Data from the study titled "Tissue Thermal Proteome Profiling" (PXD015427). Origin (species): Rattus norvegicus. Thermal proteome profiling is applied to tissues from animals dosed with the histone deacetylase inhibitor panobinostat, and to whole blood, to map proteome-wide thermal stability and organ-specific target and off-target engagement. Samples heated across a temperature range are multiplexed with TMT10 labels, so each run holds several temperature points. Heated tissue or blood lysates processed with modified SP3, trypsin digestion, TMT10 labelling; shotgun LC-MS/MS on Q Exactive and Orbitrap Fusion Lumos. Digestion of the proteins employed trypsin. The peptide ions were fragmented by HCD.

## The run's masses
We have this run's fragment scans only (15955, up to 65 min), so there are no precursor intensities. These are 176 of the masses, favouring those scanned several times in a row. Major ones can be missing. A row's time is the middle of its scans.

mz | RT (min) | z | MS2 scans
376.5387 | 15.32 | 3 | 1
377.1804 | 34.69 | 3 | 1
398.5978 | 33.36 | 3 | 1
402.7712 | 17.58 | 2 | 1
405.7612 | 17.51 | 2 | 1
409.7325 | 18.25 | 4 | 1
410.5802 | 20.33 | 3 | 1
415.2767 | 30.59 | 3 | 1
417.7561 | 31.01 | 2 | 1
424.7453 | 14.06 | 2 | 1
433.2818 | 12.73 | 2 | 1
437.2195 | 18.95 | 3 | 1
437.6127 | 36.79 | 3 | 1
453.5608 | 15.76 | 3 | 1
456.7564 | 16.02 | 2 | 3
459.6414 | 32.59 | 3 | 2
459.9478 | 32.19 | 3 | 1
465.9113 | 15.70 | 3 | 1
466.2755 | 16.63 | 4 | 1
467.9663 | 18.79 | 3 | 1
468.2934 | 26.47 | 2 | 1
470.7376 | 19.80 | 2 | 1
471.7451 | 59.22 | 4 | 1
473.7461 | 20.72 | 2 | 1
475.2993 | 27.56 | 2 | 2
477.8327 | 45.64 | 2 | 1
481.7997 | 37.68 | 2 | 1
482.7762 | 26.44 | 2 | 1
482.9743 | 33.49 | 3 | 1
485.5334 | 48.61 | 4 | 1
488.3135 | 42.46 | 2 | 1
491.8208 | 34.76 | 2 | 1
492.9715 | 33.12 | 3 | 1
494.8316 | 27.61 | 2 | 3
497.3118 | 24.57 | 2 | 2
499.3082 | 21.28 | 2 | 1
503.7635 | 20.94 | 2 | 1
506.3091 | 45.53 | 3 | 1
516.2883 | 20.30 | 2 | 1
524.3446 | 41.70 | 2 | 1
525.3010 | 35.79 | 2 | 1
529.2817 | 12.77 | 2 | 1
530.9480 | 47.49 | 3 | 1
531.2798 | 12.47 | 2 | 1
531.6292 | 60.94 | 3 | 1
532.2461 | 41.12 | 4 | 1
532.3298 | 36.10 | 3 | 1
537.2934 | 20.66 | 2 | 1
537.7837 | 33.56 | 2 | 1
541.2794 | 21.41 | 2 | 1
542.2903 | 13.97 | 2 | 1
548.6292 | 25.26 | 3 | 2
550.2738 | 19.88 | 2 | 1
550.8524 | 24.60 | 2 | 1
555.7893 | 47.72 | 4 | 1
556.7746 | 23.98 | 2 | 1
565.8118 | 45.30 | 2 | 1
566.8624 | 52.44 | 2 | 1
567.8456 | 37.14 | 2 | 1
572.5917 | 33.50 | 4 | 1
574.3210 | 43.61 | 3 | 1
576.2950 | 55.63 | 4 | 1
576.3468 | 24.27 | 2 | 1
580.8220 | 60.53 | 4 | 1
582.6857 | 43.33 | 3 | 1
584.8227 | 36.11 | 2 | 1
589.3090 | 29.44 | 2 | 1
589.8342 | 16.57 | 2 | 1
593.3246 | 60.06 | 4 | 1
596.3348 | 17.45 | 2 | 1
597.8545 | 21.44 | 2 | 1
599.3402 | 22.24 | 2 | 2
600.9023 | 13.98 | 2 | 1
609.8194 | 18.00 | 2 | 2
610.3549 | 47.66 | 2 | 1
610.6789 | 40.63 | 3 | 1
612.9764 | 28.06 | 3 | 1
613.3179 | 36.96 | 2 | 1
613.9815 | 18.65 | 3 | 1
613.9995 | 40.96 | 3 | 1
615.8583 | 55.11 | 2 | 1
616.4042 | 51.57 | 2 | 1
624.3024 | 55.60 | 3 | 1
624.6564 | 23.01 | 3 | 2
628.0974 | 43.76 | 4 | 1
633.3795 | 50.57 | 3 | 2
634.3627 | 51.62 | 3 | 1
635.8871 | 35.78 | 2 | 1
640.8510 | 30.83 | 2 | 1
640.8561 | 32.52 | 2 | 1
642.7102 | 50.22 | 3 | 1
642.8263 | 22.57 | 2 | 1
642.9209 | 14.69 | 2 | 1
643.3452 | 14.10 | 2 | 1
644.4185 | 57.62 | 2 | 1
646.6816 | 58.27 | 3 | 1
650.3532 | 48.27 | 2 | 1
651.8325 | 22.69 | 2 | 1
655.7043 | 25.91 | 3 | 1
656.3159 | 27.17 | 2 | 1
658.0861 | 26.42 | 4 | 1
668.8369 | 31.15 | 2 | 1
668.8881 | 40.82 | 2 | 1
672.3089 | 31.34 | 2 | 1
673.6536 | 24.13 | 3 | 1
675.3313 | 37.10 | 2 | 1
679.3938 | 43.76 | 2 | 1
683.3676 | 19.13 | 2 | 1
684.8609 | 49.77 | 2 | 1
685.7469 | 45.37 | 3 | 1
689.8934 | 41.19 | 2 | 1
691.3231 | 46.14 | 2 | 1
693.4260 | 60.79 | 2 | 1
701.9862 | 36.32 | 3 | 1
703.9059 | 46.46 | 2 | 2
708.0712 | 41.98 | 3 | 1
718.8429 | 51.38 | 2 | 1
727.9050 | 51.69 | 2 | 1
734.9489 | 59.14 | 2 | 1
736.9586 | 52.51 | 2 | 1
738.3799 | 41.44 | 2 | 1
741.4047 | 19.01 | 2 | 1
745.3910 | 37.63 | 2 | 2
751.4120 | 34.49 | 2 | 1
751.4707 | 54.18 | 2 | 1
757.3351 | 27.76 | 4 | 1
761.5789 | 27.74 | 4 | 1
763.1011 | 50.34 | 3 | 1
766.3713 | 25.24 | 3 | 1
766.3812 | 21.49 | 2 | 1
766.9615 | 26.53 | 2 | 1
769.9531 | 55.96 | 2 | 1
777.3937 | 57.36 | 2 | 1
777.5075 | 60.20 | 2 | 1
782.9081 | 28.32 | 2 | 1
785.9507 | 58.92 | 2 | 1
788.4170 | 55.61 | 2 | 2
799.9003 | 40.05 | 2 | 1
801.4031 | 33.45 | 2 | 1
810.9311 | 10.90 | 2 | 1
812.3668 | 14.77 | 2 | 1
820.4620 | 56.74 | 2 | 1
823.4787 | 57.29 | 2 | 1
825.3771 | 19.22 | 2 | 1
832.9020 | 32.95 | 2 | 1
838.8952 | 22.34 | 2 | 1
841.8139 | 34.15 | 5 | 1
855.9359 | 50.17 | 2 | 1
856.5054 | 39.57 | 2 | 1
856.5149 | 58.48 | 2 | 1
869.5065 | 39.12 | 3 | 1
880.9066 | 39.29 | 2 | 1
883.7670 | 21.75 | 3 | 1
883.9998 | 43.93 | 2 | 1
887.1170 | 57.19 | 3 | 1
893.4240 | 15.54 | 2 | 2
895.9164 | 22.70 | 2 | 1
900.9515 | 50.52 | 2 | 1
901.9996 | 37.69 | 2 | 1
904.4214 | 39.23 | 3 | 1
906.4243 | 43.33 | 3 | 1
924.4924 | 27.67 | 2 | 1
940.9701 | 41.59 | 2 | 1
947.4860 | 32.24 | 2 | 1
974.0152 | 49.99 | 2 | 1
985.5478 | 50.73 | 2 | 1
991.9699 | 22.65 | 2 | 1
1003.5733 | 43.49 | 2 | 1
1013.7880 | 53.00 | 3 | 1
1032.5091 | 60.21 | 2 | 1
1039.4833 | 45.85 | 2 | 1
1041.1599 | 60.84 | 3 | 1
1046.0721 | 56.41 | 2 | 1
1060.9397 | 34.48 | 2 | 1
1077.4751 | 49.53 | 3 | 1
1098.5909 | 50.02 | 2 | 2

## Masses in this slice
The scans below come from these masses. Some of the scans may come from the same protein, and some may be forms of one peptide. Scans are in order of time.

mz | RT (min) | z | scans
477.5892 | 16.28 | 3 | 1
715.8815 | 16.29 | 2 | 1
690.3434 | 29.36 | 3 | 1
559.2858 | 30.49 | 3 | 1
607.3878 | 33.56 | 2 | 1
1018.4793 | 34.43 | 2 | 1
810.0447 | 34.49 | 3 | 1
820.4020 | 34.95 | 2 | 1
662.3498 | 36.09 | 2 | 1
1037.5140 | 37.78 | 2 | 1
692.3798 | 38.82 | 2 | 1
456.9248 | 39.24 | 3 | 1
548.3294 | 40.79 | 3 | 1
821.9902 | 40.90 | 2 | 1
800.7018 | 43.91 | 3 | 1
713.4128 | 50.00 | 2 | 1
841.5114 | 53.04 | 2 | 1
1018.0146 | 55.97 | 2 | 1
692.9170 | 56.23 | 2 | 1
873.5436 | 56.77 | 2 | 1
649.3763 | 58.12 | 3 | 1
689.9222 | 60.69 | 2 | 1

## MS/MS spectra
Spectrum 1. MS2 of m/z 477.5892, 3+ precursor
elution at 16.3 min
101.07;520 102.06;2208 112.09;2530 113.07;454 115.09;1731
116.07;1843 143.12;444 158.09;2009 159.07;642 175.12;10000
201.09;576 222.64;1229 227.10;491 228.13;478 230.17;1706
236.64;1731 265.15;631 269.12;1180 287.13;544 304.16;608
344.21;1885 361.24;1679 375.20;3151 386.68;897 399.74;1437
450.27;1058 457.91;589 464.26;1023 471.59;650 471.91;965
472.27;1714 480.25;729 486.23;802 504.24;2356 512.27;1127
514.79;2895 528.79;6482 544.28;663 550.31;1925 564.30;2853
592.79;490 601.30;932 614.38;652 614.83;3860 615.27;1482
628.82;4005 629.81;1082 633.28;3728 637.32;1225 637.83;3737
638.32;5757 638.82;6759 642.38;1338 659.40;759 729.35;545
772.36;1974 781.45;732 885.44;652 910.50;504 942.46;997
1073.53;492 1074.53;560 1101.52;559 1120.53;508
Matched peaks: 101.07: Imm-Q, 102.06: Imm-E, 112.09: Imm-R-17, 158.09: y(1)-17, 175.12: y(1), 201.09: int EA, 230.17: intact tag, 287.13: y(2)-17, 304.16: y(2), 344.21: b(1), 375.20: y(3), 386.68: y(6)-17^2+, 399.74: b(5)^2+, 464.26: b(6)^2+, 471.59: prec-18^3+, 471.91: prec-17^3+, 472.27: b(2), 480.25: y(8)^2+, 486.23: y(4)-18, 504.24: y(4), 512.27: b(3)-17, 528.79: b(7)^2+, 544.28: y(9)^2+, 564.30: b(8)^2+, 614.38: a(4), 615.27: y(5)-18, 628.82: b(9)^2+, 633.28: y(5), 642.38: b(4), 772.36: y(6)-17, 781.45: b(5)-17, 885.44: y(7)-17, 910.50: b(6)-17, 942.46: y(8)-17
Best candidate: (+229.16)-NQGLREEAER (almost certain)
Protein: Huntingtin-interacting protein 1-related protein (Hip1r, Q99PW9)

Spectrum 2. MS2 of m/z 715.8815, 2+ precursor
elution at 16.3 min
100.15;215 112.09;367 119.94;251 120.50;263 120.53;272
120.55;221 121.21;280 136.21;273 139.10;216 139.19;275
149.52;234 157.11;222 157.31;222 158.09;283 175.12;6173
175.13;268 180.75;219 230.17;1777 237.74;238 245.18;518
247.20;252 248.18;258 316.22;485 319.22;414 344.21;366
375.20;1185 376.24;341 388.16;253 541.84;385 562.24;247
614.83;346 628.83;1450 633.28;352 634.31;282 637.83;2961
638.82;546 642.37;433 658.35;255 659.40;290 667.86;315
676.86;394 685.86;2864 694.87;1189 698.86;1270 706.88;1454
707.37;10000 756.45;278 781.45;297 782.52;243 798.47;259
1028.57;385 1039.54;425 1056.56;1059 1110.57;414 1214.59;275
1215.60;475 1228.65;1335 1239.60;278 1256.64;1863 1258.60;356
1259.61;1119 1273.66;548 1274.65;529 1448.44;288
Same neutral mass as scan 1, at another charge and at about the same time. Shared peaks include scan 1's b(1), b(4), b(9)^2+, y(1), y(3) and y(5).
Matched peaks: 112.09: Imm-R-17, 157.11: y(1)-18, 158.09: y(1)-17, 175.12: y(1), 230.17: intact tag, 316.22: a(1), 344.21: b(1), 375.20: y(3), 628.83: b(9)^2+, 633.28: y(5), 642.37: b(4), 706.88: prec-18^2+, 707.37: prec-17^2+, 781.45: b(5)-17, 1028.57: a(7), 1039.54: b(7)-17, 1056.56: b(7), 1110.57: b(8)-17, 1228.65: a(9), 1239.60: b(9)-17, 1256.64: b(9)
Best candidate: (+229.16)-NQGLREEAER (highly likely)
Protein: Huntingtin-interacting protein 1-related protein (Hip1r, Q99PW9)

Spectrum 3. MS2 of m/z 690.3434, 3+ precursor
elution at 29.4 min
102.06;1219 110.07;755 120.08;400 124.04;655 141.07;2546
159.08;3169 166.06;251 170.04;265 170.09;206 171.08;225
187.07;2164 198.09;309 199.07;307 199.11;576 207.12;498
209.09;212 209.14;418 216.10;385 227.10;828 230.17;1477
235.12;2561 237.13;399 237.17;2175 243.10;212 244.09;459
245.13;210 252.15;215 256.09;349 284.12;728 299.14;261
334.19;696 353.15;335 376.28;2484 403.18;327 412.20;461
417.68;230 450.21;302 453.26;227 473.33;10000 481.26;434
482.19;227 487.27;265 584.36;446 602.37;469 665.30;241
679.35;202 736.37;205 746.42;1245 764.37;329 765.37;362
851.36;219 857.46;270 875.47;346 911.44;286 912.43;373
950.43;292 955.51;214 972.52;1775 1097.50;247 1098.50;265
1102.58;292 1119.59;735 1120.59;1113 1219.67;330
Matched peaks: 102.06: Imm-E, 110.07: Imm-H, 120.08: Imm-F, 159.08: a(2), 187.07: b(2), 199.11: int PE-28, 207.12: int PH-28, 209.09: int PE-18, 209.14: int HV-28, 216.10: a(3), 227.10: int PE, 230.17: intact tag, 235.12: int PH, 237.13: int HV, 237.17: y(2)^2+, 244.09: b(3), 245.13: int FP, 284.12: int PEG, 334.19: int PHV, 376.28: y(1), 450.21: int TNPH, 473.33: y(2), 481.26: int PHVF, 584.36: y(3)-18, 602.37: y(3), 746.42: y(5), 851.36: b(9), 857.46: y(6)-18, 875.47: y(6), 950.43: b(10), 972.52: y(7), 1097.50: b(11), 1098.50: b(11) isotope, 1119.59: y(8)
Best candidate: GEGGTTNPHVFPEGSEPK(+229.16) (almost certain)
Protein: Ubiquitin thioesterase OTUB1 (Otub1, B2RYG6)

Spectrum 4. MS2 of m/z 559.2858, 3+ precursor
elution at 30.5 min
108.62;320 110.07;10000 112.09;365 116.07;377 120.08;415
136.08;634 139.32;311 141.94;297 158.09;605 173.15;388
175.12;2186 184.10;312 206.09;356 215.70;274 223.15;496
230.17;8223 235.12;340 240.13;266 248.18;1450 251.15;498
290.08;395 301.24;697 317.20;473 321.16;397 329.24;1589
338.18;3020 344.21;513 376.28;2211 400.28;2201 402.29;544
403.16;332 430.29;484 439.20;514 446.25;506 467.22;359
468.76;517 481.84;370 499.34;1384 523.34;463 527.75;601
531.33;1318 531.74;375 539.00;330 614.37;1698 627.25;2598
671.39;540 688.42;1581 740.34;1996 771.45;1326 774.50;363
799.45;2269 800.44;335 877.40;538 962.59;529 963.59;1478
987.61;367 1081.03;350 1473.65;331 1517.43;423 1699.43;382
Matched peaks: 110.07: Imm-H, 112.09: Imm-R-17, 136.08: Imm-Y, 158.09: y(1)-17, 175.12: y(1), 223.15: int HI-28, 230.17: intact tag, 251.15: int HI, 290.08: int C(+57.02)E, 301.24: a(1), 321.16: y(2)-17, 329.24: b(1), 338.18: y(2), 400.28: b(2), 403.16: int IC(+57.02)E, 439.20: y(6)^2+, 467.22: y(3), 468.76: b(7)^2+, 499.34: b(3), 531.74: y(8)^2+, 614.37: b(4), 627.25: y(4), 671.39: b(5), 740.34: y(5), 771.45: a(6), 799.45: b(6), 877.40: y(6)
Best candidate: (+229.16)-VAVDGQHIC(+57.02)EYR (almost certain)
Protein: a variant or close relative of Galectin-5 (Lgals5, P47967)

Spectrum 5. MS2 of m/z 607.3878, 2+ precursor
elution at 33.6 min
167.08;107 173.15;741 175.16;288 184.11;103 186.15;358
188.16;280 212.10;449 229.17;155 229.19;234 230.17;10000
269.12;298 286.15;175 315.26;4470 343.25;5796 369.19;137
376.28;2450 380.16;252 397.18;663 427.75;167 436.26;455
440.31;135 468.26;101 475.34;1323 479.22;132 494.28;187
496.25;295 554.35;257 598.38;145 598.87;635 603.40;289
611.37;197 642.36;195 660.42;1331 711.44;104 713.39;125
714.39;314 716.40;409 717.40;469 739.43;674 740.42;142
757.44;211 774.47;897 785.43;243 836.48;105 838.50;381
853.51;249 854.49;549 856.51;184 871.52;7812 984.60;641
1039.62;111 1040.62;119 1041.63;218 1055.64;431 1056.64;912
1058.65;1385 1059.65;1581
Matched peaks: 184.11: int PN-28, 212.10: int PN, 230.17: intact tag, 269.12: int PNG, 315.26: a(1), 343.25: b(1), 376.28: y(1), 397.18: int PNGQ, 427.75: y(6)-17^2+, 436.26: y(6)^2+, 440.31: b(2), 475.34: y(2), 496.25: int PNGQV, 554.35: b(3), 598.38: prec-18^2+, 598.87: prec-17^2+, 603.40: y(3), 611.37: b(4), 660.42: y(4), 711.44: a(5), 739.43: b(5), 757.44: y(5)-17, 774.47: y(5), 838.50: b(6), 854.49: y(6)-17, 871.52: y(6)
Best candidate: (+229.16)-LPNGQVK(+229.16) (almost certain)
Protein: Complement component receptor 1-like protein (Cr2, D3Z9F7)

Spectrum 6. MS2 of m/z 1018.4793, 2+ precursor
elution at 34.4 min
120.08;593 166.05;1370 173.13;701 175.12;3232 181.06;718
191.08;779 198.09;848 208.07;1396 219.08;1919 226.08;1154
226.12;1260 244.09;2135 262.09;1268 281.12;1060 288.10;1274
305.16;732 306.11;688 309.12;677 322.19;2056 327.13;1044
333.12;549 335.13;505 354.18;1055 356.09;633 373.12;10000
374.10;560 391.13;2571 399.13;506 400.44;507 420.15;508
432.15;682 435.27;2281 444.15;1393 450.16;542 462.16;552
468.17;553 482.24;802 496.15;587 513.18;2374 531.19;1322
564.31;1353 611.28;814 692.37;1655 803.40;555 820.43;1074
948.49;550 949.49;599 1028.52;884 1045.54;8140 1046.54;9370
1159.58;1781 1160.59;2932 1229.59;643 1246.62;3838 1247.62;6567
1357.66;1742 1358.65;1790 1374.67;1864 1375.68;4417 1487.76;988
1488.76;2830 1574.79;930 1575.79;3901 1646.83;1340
Matched peaks: 120.08: Imm-F, 175.12: y(1), 191.08: int M(+15.99)A-28, 219.08: int M(+15.99)A, 226.08: b(2)-18, 226.12: int PQ, 244.09: b(2), 262.09: int NM(+15.99), 288.10: int M(+15.99)AS-18, 305.16: y(2)-17, 306.11: int M(+15.99)AS, 322.19: y(2), 327.13: b(3)-64, 333.12: int NM(+15.99)A, 354.18: int PQQ, 373.12: b(3)-18, 374.10: b(3)-17, 391.13: b(3), 420.15: int NM(+15.99)AS, 435.27: y(3), 444.15: b(4)-18, 462.16: b(4), 482.24: int PQQQ, 531.19: b(5)-18, 564.31: y(4), 611.28: int PQQQE, 692.37: y(5), 803.40: y(6)-17, 820.43: y(6), 948.49: y(7), 949.49: y(7) isotope, 1028.52: y(8)-17, 1045.54: y(8), 1046.54: y(8) isotope, 1159.58: y(9), 1229.59: y(10)-17, 1246.62: y(10), 1357.66: y(11)-17, 1374.67: y(11), 1487.76: y(12), 1574.79: y(13)
Best candidate: ENM(+15.99)ASLQSNPQQQELFR (almost certain)
Protein: Very long-chain specific acyl-CoA dehydrogenase, mitochondrial (Acadvl, P45953)

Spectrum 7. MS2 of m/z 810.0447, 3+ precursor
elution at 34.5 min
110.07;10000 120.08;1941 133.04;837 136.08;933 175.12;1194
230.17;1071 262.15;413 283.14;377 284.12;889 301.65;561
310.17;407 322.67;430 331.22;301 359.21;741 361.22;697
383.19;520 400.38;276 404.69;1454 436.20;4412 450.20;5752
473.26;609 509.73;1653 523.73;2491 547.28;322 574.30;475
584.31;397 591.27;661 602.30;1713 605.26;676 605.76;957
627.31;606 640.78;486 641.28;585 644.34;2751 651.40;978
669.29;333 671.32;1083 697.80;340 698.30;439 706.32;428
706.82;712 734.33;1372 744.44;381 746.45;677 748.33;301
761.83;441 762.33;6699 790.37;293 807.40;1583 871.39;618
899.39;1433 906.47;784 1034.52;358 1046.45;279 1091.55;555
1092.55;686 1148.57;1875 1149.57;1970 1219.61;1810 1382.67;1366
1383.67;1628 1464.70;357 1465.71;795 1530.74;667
Matched peaks: 110.07: Imm-H, 120.08: Imm-F, 133.04: Imm-C(cam), 136.08: Imm-Y, 175.12: y(1), 230.17: intact tag, 262.15: y(2), 284.12: int PGE, 322.67: y(6)^2+, 331.22: a(1), 359.21: b(1), 361.22: y(3), 383.19: int PGEV, 450.20: b(5)^2+, 473.26: b(2), 523.73: b(6)^2+, 547.28: y(5), 574.30: a(3), 602.30: b(3), 605.26: b(7)^2+, 605.76: b(7)^2+ isotope, 627.31: y(6)-17, 640.78: b(8)^2+, 641.28: b(8)^2+ isotope, 644.34: y(6), 669.29: b(9)^2+, 697.80: b(10)^2+, 698.30: b(10)^2+ isotope, 734.33: a(4), 761.83: b(11)^2+, 762.33: b(4), 790.37: y(7)-17, 807.40: y(7), 871.39: a(5), 899.39: b(5), 906.47: y(8), 1034.52: y(9), 1046.45: b(6), 1091.55: y(10), 1092.55: y(10) isotope, 1148.57: y(11), 1149.57: y(11) isotope, 1219.61: y(12), 1382.67: y(13), 1383.67: y(13) isotope
Best candidate: (+229.16)-ENEC(+57.02)HFYAGGQVYPGEVSR (almost certain)
Protein: Peroxiredoxin-4 (Prdx4, Q9Z0V5)

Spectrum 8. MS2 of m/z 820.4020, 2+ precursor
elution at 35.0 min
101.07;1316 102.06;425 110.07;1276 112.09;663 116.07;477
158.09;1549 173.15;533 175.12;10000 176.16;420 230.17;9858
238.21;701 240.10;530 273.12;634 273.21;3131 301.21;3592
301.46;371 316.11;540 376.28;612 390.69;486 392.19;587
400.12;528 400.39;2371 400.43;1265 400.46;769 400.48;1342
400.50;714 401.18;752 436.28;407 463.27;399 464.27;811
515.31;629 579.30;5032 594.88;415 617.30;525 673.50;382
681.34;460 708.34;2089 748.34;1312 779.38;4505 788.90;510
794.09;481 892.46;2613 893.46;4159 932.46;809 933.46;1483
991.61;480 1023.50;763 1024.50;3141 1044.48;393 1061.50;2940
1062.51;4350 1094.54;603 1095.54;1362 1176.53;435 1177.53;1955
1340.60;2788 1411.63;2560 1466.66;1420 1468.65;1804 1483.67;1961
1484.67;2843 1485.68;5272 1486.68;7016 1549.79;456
Matched peaks: 101.07: Imm-Q, 102.06: Imm-E, 112.09: Imm-R-17, 158.09: y(1)-17, 175.12: y(1), 230.17: intact tag, 273.12: y(2)-17, 273.21: a(1), 301.21: b(1), 316.11: int DEA, 401.18: y(3)-17, 436.28: a(2), 464.27: b(2), 579.30: b(3), 617.30: y(5), 708.34: b(4), 748.34: y(6), 779.38: b(5), 892.46: b(6), 932.46: y(8), 1023.50: b(7), 1044.48: y(9)-17, 1061.50: y(9), 1094.54: b(8), 1176.53: y(10)
Best candidate: (+229.16)-AYDEAIMAQQDR (almost certain)
Protein: Ubiquitin thioesterase OTUB1 (Otub1, B2RYG6)

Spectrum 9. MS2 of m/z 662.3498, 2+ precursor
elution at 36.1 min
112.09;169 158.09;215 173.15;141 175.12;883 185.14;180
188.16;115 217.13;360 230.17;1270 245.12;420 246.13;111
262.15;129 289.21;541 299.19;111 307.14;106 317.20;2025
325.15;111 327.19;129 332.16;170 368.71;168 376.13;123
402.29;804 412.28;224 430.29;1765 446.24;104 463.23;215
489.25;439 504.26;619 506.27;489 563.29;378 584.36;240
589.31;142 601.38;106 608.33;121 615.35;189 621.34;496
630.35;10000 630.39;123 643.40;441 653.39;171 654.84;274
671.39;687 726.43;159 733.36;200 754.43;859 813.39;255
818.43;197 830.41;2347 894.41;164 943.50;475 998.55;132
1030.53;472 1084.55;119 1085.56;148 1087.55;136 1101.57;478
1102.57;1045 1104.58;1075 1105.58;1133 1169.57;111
Matched peaks: 112.09: Imm-R-17, 158.09: y(1)-17, 175.12: y(1), 230.17: intact tag, 245.12: y(2)-17, 262.15: y(2), 289.21: a(1), 317.20: b(1), 332.16: int PFS, 402.29: a(2), 412.28: b(2)-18, 430.29: b(2), 489.25: y(4)-17, 504.26: y(9)^2+, 506.27: y(4), 584.36: b(4), 589.31: y(5)-64, 630.35: prec-64^2+, 643.40: a(5), 653.39: b(5)-18, 671.39: b(5), 733.36: y(7)-64, 754.43: b(6)-64, 818.43: b(6), 830.41: y(8)-64, 894.41: y(8), 943.50: y(9)-64, 998.55: b(8)-64
Best candidate: (+229.16)-SLPGSM(+15.99)PFSR (almost certain)
Protein: Galectin-5 (Lgals5, P47967)

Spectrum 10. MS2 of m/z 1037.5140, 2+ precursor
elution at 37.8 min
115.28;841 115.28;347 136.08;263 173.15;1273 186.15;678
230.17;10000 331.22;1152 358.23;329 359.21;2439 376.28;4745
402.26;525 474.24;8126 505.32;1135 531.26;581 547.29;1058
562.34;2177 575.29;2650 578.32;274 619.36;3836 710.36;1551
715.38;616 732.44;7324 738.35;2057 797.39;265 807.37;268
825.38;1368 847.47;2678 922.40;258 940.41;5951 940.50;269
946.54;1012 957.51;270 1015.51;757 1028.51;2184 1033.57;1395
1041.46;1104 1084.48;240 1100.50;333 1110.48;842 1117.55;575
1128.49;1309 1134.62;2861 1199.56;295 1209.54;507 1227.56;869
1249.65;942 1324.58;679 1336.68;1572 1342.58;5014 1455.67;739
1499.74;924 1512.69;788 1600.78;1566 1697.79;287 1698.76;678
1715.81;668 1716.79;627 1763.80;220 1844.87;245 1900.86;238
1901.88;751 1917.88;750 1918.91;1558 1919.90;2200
Matched peaks: 136.08: Imm-Y, 230.17: intact tag, 331.22: a(1), 359.21: b(1), 376.28: y(1), 474.24: b(2), 505.32: y(2), 547.29: a(3), 562.34: y(3), 575.29: b(3), 619.36: y(4), 710.36: a(4), 732.44: y(5), 738.35: b(4), 797.39: a(5), 807.37: b(5)-18, 825.38: b(5), 847.47: y(6), 922.40: b(6)-18, 940.41: b(6), 946.54: y(7), 1028.51: prec-18^2+, 1033.57: y(8), 1041.46: b(7), 1100.50: a(8), 1110.48: b(8)-18, 1128.49: b(8), 1134.62: y(9), 1199.56: a(9), 1209.54: b(9)-18, 1227.56: b(9), 1249.65: y(10), 1324.58: b(10)-18, 1336.68: y(11), 1342.58: b(10), 1455.67: b(11), 1499.74: y(12), 1512.69: b(12), 1600.78: y(13), 1697.79: y(14)-18, 1698.76: b(14), 1715.81: y(14)
Best candidate: (+229.16)-EDTYSDTSVDLGGEK(+229.16) (almost certain)
Protein: Nuclear pore complex protein Nup133 (Nup133, D3Z8B2)

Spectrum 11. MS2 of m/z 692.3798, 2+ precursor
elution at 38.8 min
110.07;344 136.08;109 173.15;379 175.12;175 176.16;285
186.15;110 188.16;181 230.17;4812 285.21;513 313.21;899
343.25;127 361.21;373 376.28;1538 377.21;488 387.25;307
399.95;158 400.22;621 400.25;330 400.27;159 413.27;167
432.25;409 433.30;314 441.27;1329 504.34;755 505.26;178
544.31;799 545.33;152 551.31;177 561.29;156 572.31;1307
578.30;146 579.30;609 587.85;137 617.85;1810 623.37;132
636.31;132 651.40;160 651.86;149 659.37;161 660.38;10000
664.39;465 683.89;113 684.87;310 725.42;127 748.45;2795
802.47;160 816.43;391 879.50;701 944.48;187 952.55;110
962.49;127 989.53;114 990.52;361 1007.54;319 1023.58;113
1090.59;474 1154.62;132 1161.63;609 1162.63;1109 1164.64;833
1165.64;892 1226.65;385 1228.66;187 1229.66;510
Matched peaks: 230.17: intact tag, 376.28: y(1), 377.21: b(1), 441.27: b(2)-64, 504.34: y(2), 505.26: b(2), 572.31: b(3)-64, 636.31: b(3), 651.40: y(3), 660.38: prec-64^2+, 748.45: y(4), 816.43: b(5)-64, 879.50: y(5), 944.48: b(6)-64, 990.52: y(6)-17, 1007.54: y(6)
Best candidate: (+229.16)-M(+15.99)QMPFQK(+229.16) (almost certain)
Protein: Galectin-9 (Lgals9, P97840)

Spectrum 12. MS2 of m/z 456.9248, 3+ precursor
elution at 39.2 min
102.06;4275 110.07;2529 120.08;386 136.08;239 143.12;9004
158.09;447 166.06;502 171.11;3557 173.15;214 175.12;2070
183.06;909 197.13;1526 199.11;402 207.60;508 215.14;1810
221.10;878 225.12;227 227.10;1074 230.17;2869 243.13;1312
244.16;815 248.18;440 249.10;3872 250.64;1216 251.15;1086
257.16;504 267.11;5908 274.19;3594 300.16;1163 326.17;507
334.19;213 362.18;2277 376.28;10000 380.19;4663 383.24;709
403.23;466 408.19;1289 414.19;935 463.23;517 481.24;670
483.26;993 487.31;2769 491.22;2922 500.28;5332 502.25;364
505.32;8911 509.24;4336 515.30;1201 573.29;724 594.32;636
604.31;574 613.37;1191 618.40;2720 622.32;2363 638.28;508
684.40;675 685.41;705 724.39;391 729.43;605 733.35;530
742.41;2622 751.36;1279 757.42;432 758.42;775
Matched peaks: 102.06: a(1), 110.07: Imm-H, 215.14: int LE-28, 225.12: int LE-18, 230.17: intact tag, 243.13: int LE, 244.16: y(2)-18^2+, 249.10: b(2)-18, 251.15: int HL, 267.11: b(2), 362.18: b(3)-18, 376.28: y(1), 380.19: b(3), 481.24: a(4), 487.31: y(2)-18, 491.22: b(4)-18, 505.32: y(2), 509.24: b(4), 594.32: a(5), 604.31: b(5)-18, 618.40: y(3), 622.32: b(5), 729.43: y(4)-18, 733.35: b(6)-18, 751.36: b(6)
Best candidate: EHLEIELEK(+229.16) (almost certain)
Protein: Kinectin 1 (Ktn1, A0A8I6A4W2)

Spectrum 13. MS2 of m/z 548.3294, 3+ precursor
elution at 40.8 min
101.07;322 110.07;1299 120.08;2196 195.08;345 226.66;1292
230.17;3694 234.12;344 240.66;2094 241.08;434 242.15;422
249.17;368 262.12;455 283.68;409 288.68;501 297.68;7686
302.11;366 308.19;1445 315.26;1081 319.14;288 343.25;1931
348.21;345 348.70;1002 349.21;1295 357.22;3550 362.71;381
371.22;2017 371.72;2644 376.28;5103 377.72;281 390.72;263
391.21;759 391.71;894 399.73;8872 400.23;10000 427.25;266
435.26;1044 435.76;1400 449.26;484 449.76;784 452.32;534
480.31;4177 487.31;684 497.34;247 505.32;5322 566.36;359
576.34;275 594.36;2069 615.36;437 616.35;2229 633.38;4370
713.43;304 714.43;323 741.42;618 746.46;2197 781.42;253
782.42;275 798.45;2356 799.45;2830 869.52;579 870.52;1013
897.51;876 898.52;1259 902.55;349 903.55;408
Matched peaks: 101.07: Imm-Q, 110.07: Imm-H, 120.08: Imm-F, 230.17: intact tag, 234.12: int NF-28, 240.66: b(2)^2+, 242.15: int IQ, 262.12: int NF, 288.68: b(3)-18^2+, 297.68: b(3)^2+, 308.19: y(3)-18^2+, 315.26: a(1), 319.14: int NFG, 343.25: b(1), 371.22: b(4)^2+, 376.28: y(1), 390.72: b(5)-18^2+, 391.21: b(5)-17^2+, 399.73: b(5)^2+, 449.26: b(6)^2+, 452.32: a(2), 480.31: b(2), 487.31: y(2)-18, 505.32: y(2), 566.36: a(3), 576.34: b(3)-18, 594.36: b(3), 615.36: y(3)-18, 616.35: y(3)-17, 633.38: y(3), 713.43: a(4), 741.42: b(4), 746.46: y(4), 781.42: b(5)-17, 798.45: b(5), 869.52: a(6), 897.51: b(6), 902.55: y(6)
Best candidate: (+229.16)-IHNFGVIQEK(+229.16) (almost certain)
Protein: Very long-chain specific acyl-CoA dehydrogenase, mitochondrial (Acadvl, P45953)

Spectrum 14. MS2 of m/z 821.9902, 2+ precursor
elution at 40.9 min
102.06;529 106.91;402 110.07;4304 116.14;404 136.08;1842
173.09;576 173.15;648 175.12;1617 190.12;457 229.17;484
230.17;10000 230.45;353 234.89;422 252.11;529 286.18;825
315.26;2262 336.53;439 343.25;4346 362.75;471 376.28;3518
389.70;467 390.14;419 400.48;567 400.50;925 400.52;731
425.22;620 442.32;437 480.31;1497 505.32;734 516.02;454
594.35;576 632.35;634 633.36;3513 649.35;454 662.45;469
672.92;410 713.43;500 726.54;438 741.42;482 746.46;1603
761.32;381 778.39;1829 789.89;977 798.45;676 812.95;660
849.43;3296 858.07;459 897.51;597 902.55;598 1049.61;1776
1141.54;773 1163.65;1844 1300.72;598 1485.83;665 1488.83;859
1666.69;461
The same neutral mass as scan 13, at another charge and at about the same time. Shared peaks include that scan's b(3), b(4), b(5), b(6), y(1), y(2), y(4) and y(6).
Matched peaks: 102.06: Imm-E, 110.07: Imm-H, 230.17: intact tag, 315.26: a(1), 343.25: b(1), 376.28: y(1), 480.31: b(2), 505.32: y(2), 594.35: b(3), 713.43: a(4), 741.42: b(4), 746.46: y(4), 798.45: b(5), 897.51: b(6), 902.55: y(6), 1049.61: y(7), 1163.65: y(8), 1300.72: y(9)
Best candidate: (+229.16)-IHNFGVIQEK(+229.16) (almost certain)
Protein: Very long-chain specific acyl-CoA dehydrogenase, mitochondrial (Acadvl, P45953)

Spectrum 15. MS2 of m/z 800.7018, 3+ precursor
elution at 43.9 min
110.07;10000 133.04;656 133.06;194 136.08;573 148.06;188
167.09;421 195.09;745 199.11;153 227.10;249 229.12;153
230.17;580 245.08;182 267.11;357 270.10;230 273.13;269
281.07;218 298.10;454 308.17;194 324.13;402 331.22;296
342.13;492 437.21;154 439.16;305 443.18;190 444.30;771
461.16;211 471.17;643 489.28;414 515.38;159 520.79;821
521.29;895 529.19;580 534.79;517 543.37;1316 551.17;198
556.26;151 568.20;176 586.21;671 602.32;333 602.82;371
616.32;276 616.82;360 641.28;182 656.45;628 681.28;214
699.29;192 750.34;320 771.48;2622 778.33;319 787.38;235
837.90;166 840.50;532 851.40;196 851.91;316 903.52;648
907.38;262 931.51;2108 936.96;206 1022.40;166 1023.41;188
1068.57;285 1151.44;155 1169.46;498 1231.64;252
Matched peaks: 110.07: Imm-H, 133.04: Imm-C(cam), 136.08: Imm-Y, 148.06: y(1), 167.09: int GH-28, 195.09: int GH, 199.11: int PE-28, 227.10: int PE, 229.12: int LD, 230.17: intact tag, 245.08: y(2)-18, 267.11: int HE, 270.10: int C(+57.02)H-28, 298.10: int C(+57.02)H, 308.17: int IGH, 324.13: int GHE, 331.22: b(1), 342.13: int PED, 437.21: int EIGH, 439.16: int GHED, 444.30: b(2), 461.16: int C(+57.02)HY, 471.17: int PEDE, 515.38: a(3), 529.19: y(4), 534.79: b(7)^2+, 543.37: b(3), 568.20: y(5)-18, 586.21: y(5), 616.32: b(8)^2+, 616.82: b(8)^2+ isotope, 641.28: int PEDEIG, 656.45: b(4), 681.28: y(6)-18, 699.29: y(6), 771.48: b(5), 851.40: b(12)^2+, 851.91: b(12)^2+ isotope, 903.52: a(6), 931.51: b(6), 1068.57: b(7), 1151.44: y(10)-18, 1169.46: y(10), 1231.64: b(8)
Best candidate: (+229.16)-TLVLDC(+57.02)HYPEDEIGHEDE (almost certain)
Protein: Complement component 1 Q subcomponent-binding protein, mitochondrial (C1qbp, O35796)

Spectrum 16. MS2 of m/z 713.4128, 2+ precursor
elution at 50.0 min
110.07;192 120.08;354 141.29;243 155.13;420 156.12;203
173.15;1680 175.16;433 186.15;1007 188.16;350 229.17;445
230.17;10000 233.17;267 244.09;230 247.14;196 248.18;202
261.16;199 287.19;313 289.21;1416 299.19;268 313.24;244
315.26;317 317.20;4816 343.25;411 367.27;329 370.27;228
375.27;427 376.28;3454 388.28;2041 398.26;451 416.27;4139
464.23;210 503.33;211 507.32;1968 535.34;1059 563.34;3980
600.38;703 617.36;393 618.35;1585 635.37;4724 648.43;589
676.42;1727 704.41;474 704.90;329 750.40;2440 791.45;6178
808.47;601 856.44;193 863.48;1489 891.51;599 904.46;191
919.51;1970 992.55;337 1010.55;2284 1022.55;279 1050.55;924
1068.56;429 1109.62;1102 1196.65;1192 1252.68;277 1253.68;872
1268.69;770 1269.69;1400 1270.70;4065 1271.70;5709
Matched peaks: 120.08: Imm-F, 230.17: intact tag, 233.17: int FL-28, 244.09: int DQ, 247.14: int VF, 261.16: int FL, 289.21: a(1), 317.20: b(1), 376.28: y(1), 388.28: a(2), 398.26: b(2)-18, 416.27: b(2), 507.32: y(2), 535.34: a(3), 563.34: b(3), 617.36: y(3)-18, 618.35: y(3)-17, 635.37: y(3), 648.43: a(4), 676.42: b(4), 704.41: prec-18^2+, 704.90: prec-17^2+, 750.40: y(4), 791.45: b(5), 863.48: y(5), 891.51: a(6), 919.51: b(6), 992.55: y(6)-18, 1010.55: y(6), 1022.55: a(7), 1050.55: b(7), 1109.62: y(7)
Best candidate: (+229.16)-SVFLDQMK(+229.16) (almost certain)
Protein: eIF5-mimic protein 1 (Bzw2, Q9WTT7)

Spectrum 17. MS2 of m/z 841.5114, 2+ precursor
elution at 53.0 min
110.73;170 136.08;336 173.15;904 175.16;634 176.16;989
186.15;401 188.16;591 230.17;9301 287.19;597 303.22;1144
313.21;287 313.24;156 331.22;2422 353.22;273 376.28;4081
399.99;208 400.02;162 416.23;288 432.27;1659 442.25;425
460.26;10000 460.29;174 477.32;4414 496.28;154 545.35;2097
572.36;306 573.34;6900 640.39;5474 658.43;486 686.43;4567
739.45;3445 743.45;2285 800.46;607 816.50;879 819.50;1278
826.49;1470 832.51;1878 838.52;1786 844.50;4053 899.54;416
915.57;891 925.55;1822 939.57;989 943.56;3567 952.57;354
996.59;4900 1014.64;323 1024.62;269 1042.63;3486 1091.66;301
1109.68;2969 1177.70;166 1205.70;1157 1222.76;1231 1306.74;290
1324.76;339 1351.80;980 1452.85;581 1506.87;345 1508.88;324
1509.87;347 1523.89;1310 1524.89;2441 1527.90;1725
Matched peaks: 136.08: Imm-Y, 230.17: intact tag, 303.22: a(1), 331.22: b(1), 376.28: y(1), 432.27: a(2), 442.25: b(2)-18, 460.26: b(2), 460.29: y(2)-17, 477.32: y(2), 545.35: a(3), 573.34: b(3), 640.39: y(3), 658.43: a(4), 686.43: b(4), 739.45: y(4), 743.45: b(5), 816.50: a(6), 826.49: b(6)-18, 832.51: prec-18^2+, 838.52: y(5), 844.50: b(6), 915.57: a(7), 925.55: b(7)-18, 939.57: y(6), 943.56: b(7), 996.59: y(7), 1014.64: a(8), 1024.62: b(8)-18, 1042.63: b(8), 1091.66: y(8)-18, 1109.68: y(8), 1177.70: a(9), 1205.70: b(9), 1222.76: y(9), 1306.74: b(10), 1351.80: y(10)
Best candidate: (+229.16)-TEILGTVVYTK(+229.16) (almost certain)
Protein: RCG59507 (Ly6c, A0A0G2K4Z4)

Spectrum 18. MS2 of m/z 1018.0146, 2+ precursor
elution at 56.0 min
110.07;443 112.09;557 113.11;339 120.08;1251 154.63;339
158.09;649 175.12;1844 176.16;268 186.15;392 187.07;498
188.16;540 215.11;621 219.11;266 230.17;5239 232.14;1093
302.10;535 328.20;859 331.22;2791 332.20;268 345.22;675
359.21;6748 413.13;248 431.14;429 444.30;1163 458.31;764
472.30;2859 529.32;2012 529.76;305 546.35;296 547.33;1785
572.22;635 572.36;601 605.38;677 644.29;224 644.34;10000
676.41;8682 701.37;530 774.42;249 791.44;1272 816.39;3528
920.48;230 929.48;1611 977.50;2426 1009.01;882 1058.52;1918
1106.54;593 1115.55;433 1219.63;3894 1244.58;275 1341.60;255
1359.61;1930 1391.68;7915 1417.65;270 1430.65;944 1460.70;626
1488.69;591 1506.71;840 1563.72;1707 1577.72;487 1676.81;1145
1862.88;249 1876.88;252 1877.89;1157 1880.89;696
Matched peaks: 112.09: Imm-R-17, 120.08: Imm-F, 158.09: y(1)-17, 175.12: y(1), 187.07: int EG, 215.11: y(2)-17, 219.11: int AF, 230.17: intact tag, 232.14: y(2), 302.10: int GED, 328.20: y(3)-17, 331.22: a(1), 332.20: int AFL, 345.22: y(3), 359.21: b(1), 431.14: int EGED, 444.30: a(2), 458.31: y(4), 472.30: b(2), 529.32: b(3), 605.38: y(5), 644.34: b(4), 676.41: y(6), 701.37: b(5), 774.42: y(7)-17, 791.44: y(7), 816.39: b(6), 920.48: y(8), 929.48: b(7), 977.50: y(9), 1009.01: prec-18^2+, 1058.52: b(8), 1106.54: y(10), 1115.55: b(9), 1219.63: y(11), 1244.58: b(10), 1341.60: b(11)-18, 1359.61: b(11), 1391.68: y(13), 1430.65: b(12), 1488.69: y(14)-18, 1506.71: y(14), 1563.72: y(15), 1577.72: b(13), 1676.81: y(16)
Best candidate: (+229.16)-ELGN(+0.98)GDIEGEDAFLLGR (almost certain)
Protein: Leucine zipper protein 1 (Luzp1, Q9ESV1)

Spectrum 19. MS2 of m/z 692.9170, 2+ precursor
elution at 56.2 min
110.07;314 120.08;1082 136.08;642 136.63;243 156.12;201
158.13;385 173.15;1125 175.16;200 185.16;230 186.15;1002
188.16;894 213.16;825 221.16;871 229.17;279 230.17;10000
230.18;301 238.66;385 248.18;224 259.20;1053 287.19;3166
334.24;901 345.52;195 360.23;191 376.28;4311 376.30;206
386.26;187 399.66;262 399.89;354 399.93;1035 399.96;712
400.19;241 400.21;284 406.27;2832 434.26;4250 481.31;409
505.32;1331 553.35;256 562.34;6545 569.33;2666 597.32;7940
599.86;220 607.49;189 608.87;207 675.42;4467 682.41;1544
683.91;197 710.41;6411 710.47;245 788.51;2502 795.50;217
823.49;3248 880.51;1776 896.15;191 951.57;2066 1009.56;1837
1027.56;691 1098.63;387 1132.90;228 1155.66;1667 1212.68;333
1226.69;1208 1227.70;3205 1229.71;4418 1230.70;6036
Matched peaks: 120.08: Imm-F, 136.08: Imm-Y, 230.17: intact tag, 259.20: a(1), 287.19: b(1), 376.28: y(1), 406.27: a(2), 434.26: b(2), 505.32: y(2), 562.34: y(3), 569.33: a(3), 597.32: b(3), 675.42: y(4), 682.41: a(4), 683.91: prec-18^2+, 710.41: b(4), 788.51: y(5), 795.50: a(5), 823.49: b(5), 880.51: b(6), 951.57: y(6), 1009.56: b(7), 1098.63: y(7)
Best candidate: (+229.16)-GFYLLGEK(+229.16) (almost certain)
Protein: Complement component receptor 1-like protein (Cr2, D3Z9F7)

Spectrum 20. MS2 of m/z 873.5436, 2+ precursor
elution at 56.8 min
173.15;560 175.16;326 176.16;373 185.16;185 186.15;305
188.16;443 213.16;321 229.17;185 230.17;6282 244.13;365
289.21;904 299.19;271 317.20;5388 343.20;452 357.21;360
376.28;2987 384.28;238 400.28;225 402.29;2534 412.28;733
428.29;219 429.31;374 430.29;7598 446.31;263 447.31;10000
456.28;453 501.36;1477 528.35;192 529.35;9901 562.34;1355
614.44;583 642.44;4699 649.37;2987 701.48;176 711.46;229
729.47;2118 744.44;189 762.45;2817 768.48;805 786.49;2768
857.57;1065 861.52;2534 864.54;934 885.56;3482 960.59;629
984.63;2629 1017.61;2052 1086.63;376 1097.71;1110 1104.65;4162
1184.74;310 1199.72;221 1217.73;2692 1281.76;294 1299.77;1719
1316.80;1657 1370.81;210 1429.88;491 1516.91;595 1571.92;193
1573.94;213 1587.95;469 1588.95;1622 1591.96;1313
Matched peaks: 185.16: int IV-28, 213.16: int IV, 230.17: intact tag, 244.13: int SGV, 289.21: a(1), 317.20: b(1), 343.20: int SGVV, 357.21: int VISG, 376.28: y(1), 402.29: a(2), 412.28: b(2)-18, 429.31: y(2)-18, 430.29: b(2), 447.31: y(2), 501.36: a(3), 529.35: b(3), 562.34: y(3), 614.44: a(4), 642.44: b(4), 649.37: y(4), 701.48: a(5), 711.46: b(5)-18, 729.47: b(5), 744.44: y(5)-18, 762.45: y(5), 768.48: b(6)-18, 786.49: b(6), 857.57: a(7), 861.52: y(6), 864.54: prec-18^2+, 885.56: b(7), 960.59: y(7), 984.63: b(8), 1017.61: y(8), 1086.63: y(9)-18, 1097.71: b(9), 1104.65: y(9), 1184.74: b(10), 1199.72: y(10)-18, 1217.73: y(10), 1281.76: b(11)-18, 1299.77: b(11), 1316.80: y(11), 1370.81: b(12), 1429.88: y(12)
Best candidate: (+229.16)-SIVISGVVLSDAK(+229.16) (almost certain)
Protein: Galectin-5 (Lgals5, P47967)

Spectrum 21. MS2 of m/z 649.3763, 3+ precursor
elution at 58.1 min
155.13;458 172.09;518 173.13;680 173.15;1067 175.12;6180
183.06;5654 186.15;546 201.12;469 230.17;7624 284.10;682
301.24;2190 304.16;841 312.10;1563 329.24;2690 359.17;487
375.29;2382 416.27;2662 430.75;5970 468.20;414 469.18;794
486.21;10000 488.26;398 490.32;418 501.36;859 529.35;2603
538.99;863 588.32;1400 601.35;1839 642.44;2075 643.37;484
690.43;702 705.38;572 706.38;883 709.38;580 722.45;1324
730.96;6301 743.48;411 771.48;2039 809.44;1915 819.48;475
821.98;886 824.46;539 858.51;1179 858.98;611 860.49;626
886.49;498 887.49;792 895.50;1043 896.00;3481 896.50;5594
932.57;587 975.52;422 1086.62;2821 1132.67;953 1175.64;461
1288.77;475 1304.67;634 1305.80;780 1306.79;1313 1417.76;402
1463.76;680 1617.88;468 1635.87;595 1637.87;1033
Matched peaks: none
Best candidate: unassigned

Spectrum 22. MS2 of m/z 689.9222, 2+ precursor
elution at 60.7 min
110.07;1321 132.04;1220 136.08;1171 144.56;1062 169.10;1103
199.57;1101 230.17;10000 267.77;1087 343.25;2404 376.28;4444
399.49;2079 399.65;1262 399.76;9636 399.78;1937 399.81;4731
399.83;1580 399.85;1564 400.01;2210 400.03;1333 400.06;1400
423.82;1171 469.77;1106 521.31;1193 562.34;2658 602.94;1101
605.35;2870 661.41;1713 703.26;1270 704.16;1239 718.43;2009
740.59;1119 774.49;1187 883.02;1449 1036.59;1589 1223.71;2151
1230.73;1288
Matched peaks: 230.17: intact tag, 343.25: b(1), 376.28: y(1), 562.34: y(3), 605.35: b(3), 661.41: y(4), 718.43: b(4), 774.49: y(5), 1036.59: y(7)
Best candidate: (+229.16)-LFDLVGEK(+229.16) (almost certain)
Protein: Complement component receptor 1-like protein (Cr2, D3Z9F7)

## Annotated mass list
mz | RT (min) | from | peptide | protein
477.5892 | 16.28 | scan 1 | (+229.16)-NQGLREEAER | Hip1r
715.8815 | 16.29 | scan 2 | (+229.16)-NQGLREEAER | Hip1r
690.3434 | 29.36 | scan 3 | GEGGTTNPHVFPEGSEPK(+229.16) | Otub1
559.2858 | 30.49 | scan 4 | (+229.16)-VAVDGQHIC(+57.02)EYR | a variant or close relative of Lgals5
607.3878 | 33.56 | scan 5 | (+229.16)-LPNGQVK(+229.16) | Cr2
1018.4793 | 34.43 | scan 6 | ENM(+15.99)ASLQSNPQQQELFR | Acadvl
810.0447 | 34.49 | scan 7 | (+229.16)-ENEC(+57.02)HFYAGGQVYPGEVSR | Prdx4
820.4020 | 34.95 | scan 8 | (+229.16)-AYDEAIMAQQDR | Otub1
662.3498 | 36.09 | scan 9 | (+229.16)-SLPGSM(+15.99)PFSR | Lgals5
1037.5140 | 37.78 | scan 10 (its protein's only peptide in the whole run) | (+229.16)-EDTYSDTSVDLGGEK(+229.16) | Nup133 (rests on one peptide)
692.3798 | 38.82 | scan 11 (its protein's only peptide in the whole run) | (+229.16)-M(+15.99)QMPFQK(+229.16) | Lgals9 (rests on one peptide)
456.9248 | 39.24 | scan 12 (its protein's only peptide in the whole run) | EHLEIELEK(+229.16) | Ktn1 (rests on one peptide)
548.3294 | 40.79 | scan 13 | (+229.16)-IHNFGVIQEK(+229.16) | Acadvl
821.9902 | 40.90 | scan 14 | (+229.16)-IHNFGVIQEK(+229.16) | Acadvl
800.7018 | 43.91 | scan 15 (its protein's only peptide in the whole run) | (+229.16)-TLVLDC(+57.02)HYPEDEIGHEDE | C1qbp (rests on one peptide)
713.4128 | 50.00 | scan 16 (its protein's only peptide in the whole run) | (+229.16)-SVFLDQMK(+229.16) | Bzw2 (rests on one peptide)
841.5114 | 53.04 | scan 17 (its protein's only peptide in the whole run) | (+229.16)-TEILGTVVYTK(+229.16) | Ly6c (rests on one peptide)
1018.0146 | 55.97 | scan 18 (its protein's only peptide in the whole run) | (+229.16)-ELGN(+0.98)GDIEGEDAFLLGR | Luzp1 (rests on one peptide)
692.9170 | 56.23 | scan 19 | (+229.16)-GFYLLGEK(+229.16) | Cr2
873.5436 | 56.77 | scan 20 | (+229.16)-SIVISGVVLSDAK(+229.16) | Lgals5
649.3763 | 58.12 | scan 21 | unknown | -
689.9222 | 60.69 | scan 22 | (+229.16)-LFDLVGEK(+229.16) | Cr2

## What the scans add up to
- Scans 3 and 8: 2 peptides of Ubiquitin thioesterase OTUB1 (Otub1, B2RYG6). These scans cover residues 25-36 and 239-256 of its 271 residues.
- Scans 4, 9 and 20: 3 peptides of Galectin-5 (Lgals5, P47967) or of its close relatives.
- Scans 5, 19 and 22: 3 peptides of Complement component receptor 1-like protein (Cr2, D3Z9F7). These scans cover residues 183-190, 599-605 and 1128-1135 of its 1406 residues.
- Scans 6, 13 and 14: 2 peptides of Very long-chain specific acyl-CoA dehydrogenase, mitochondrial (Acadvl, P45953). These scans cover residues 373-382 and 616-632 of its 655 residues.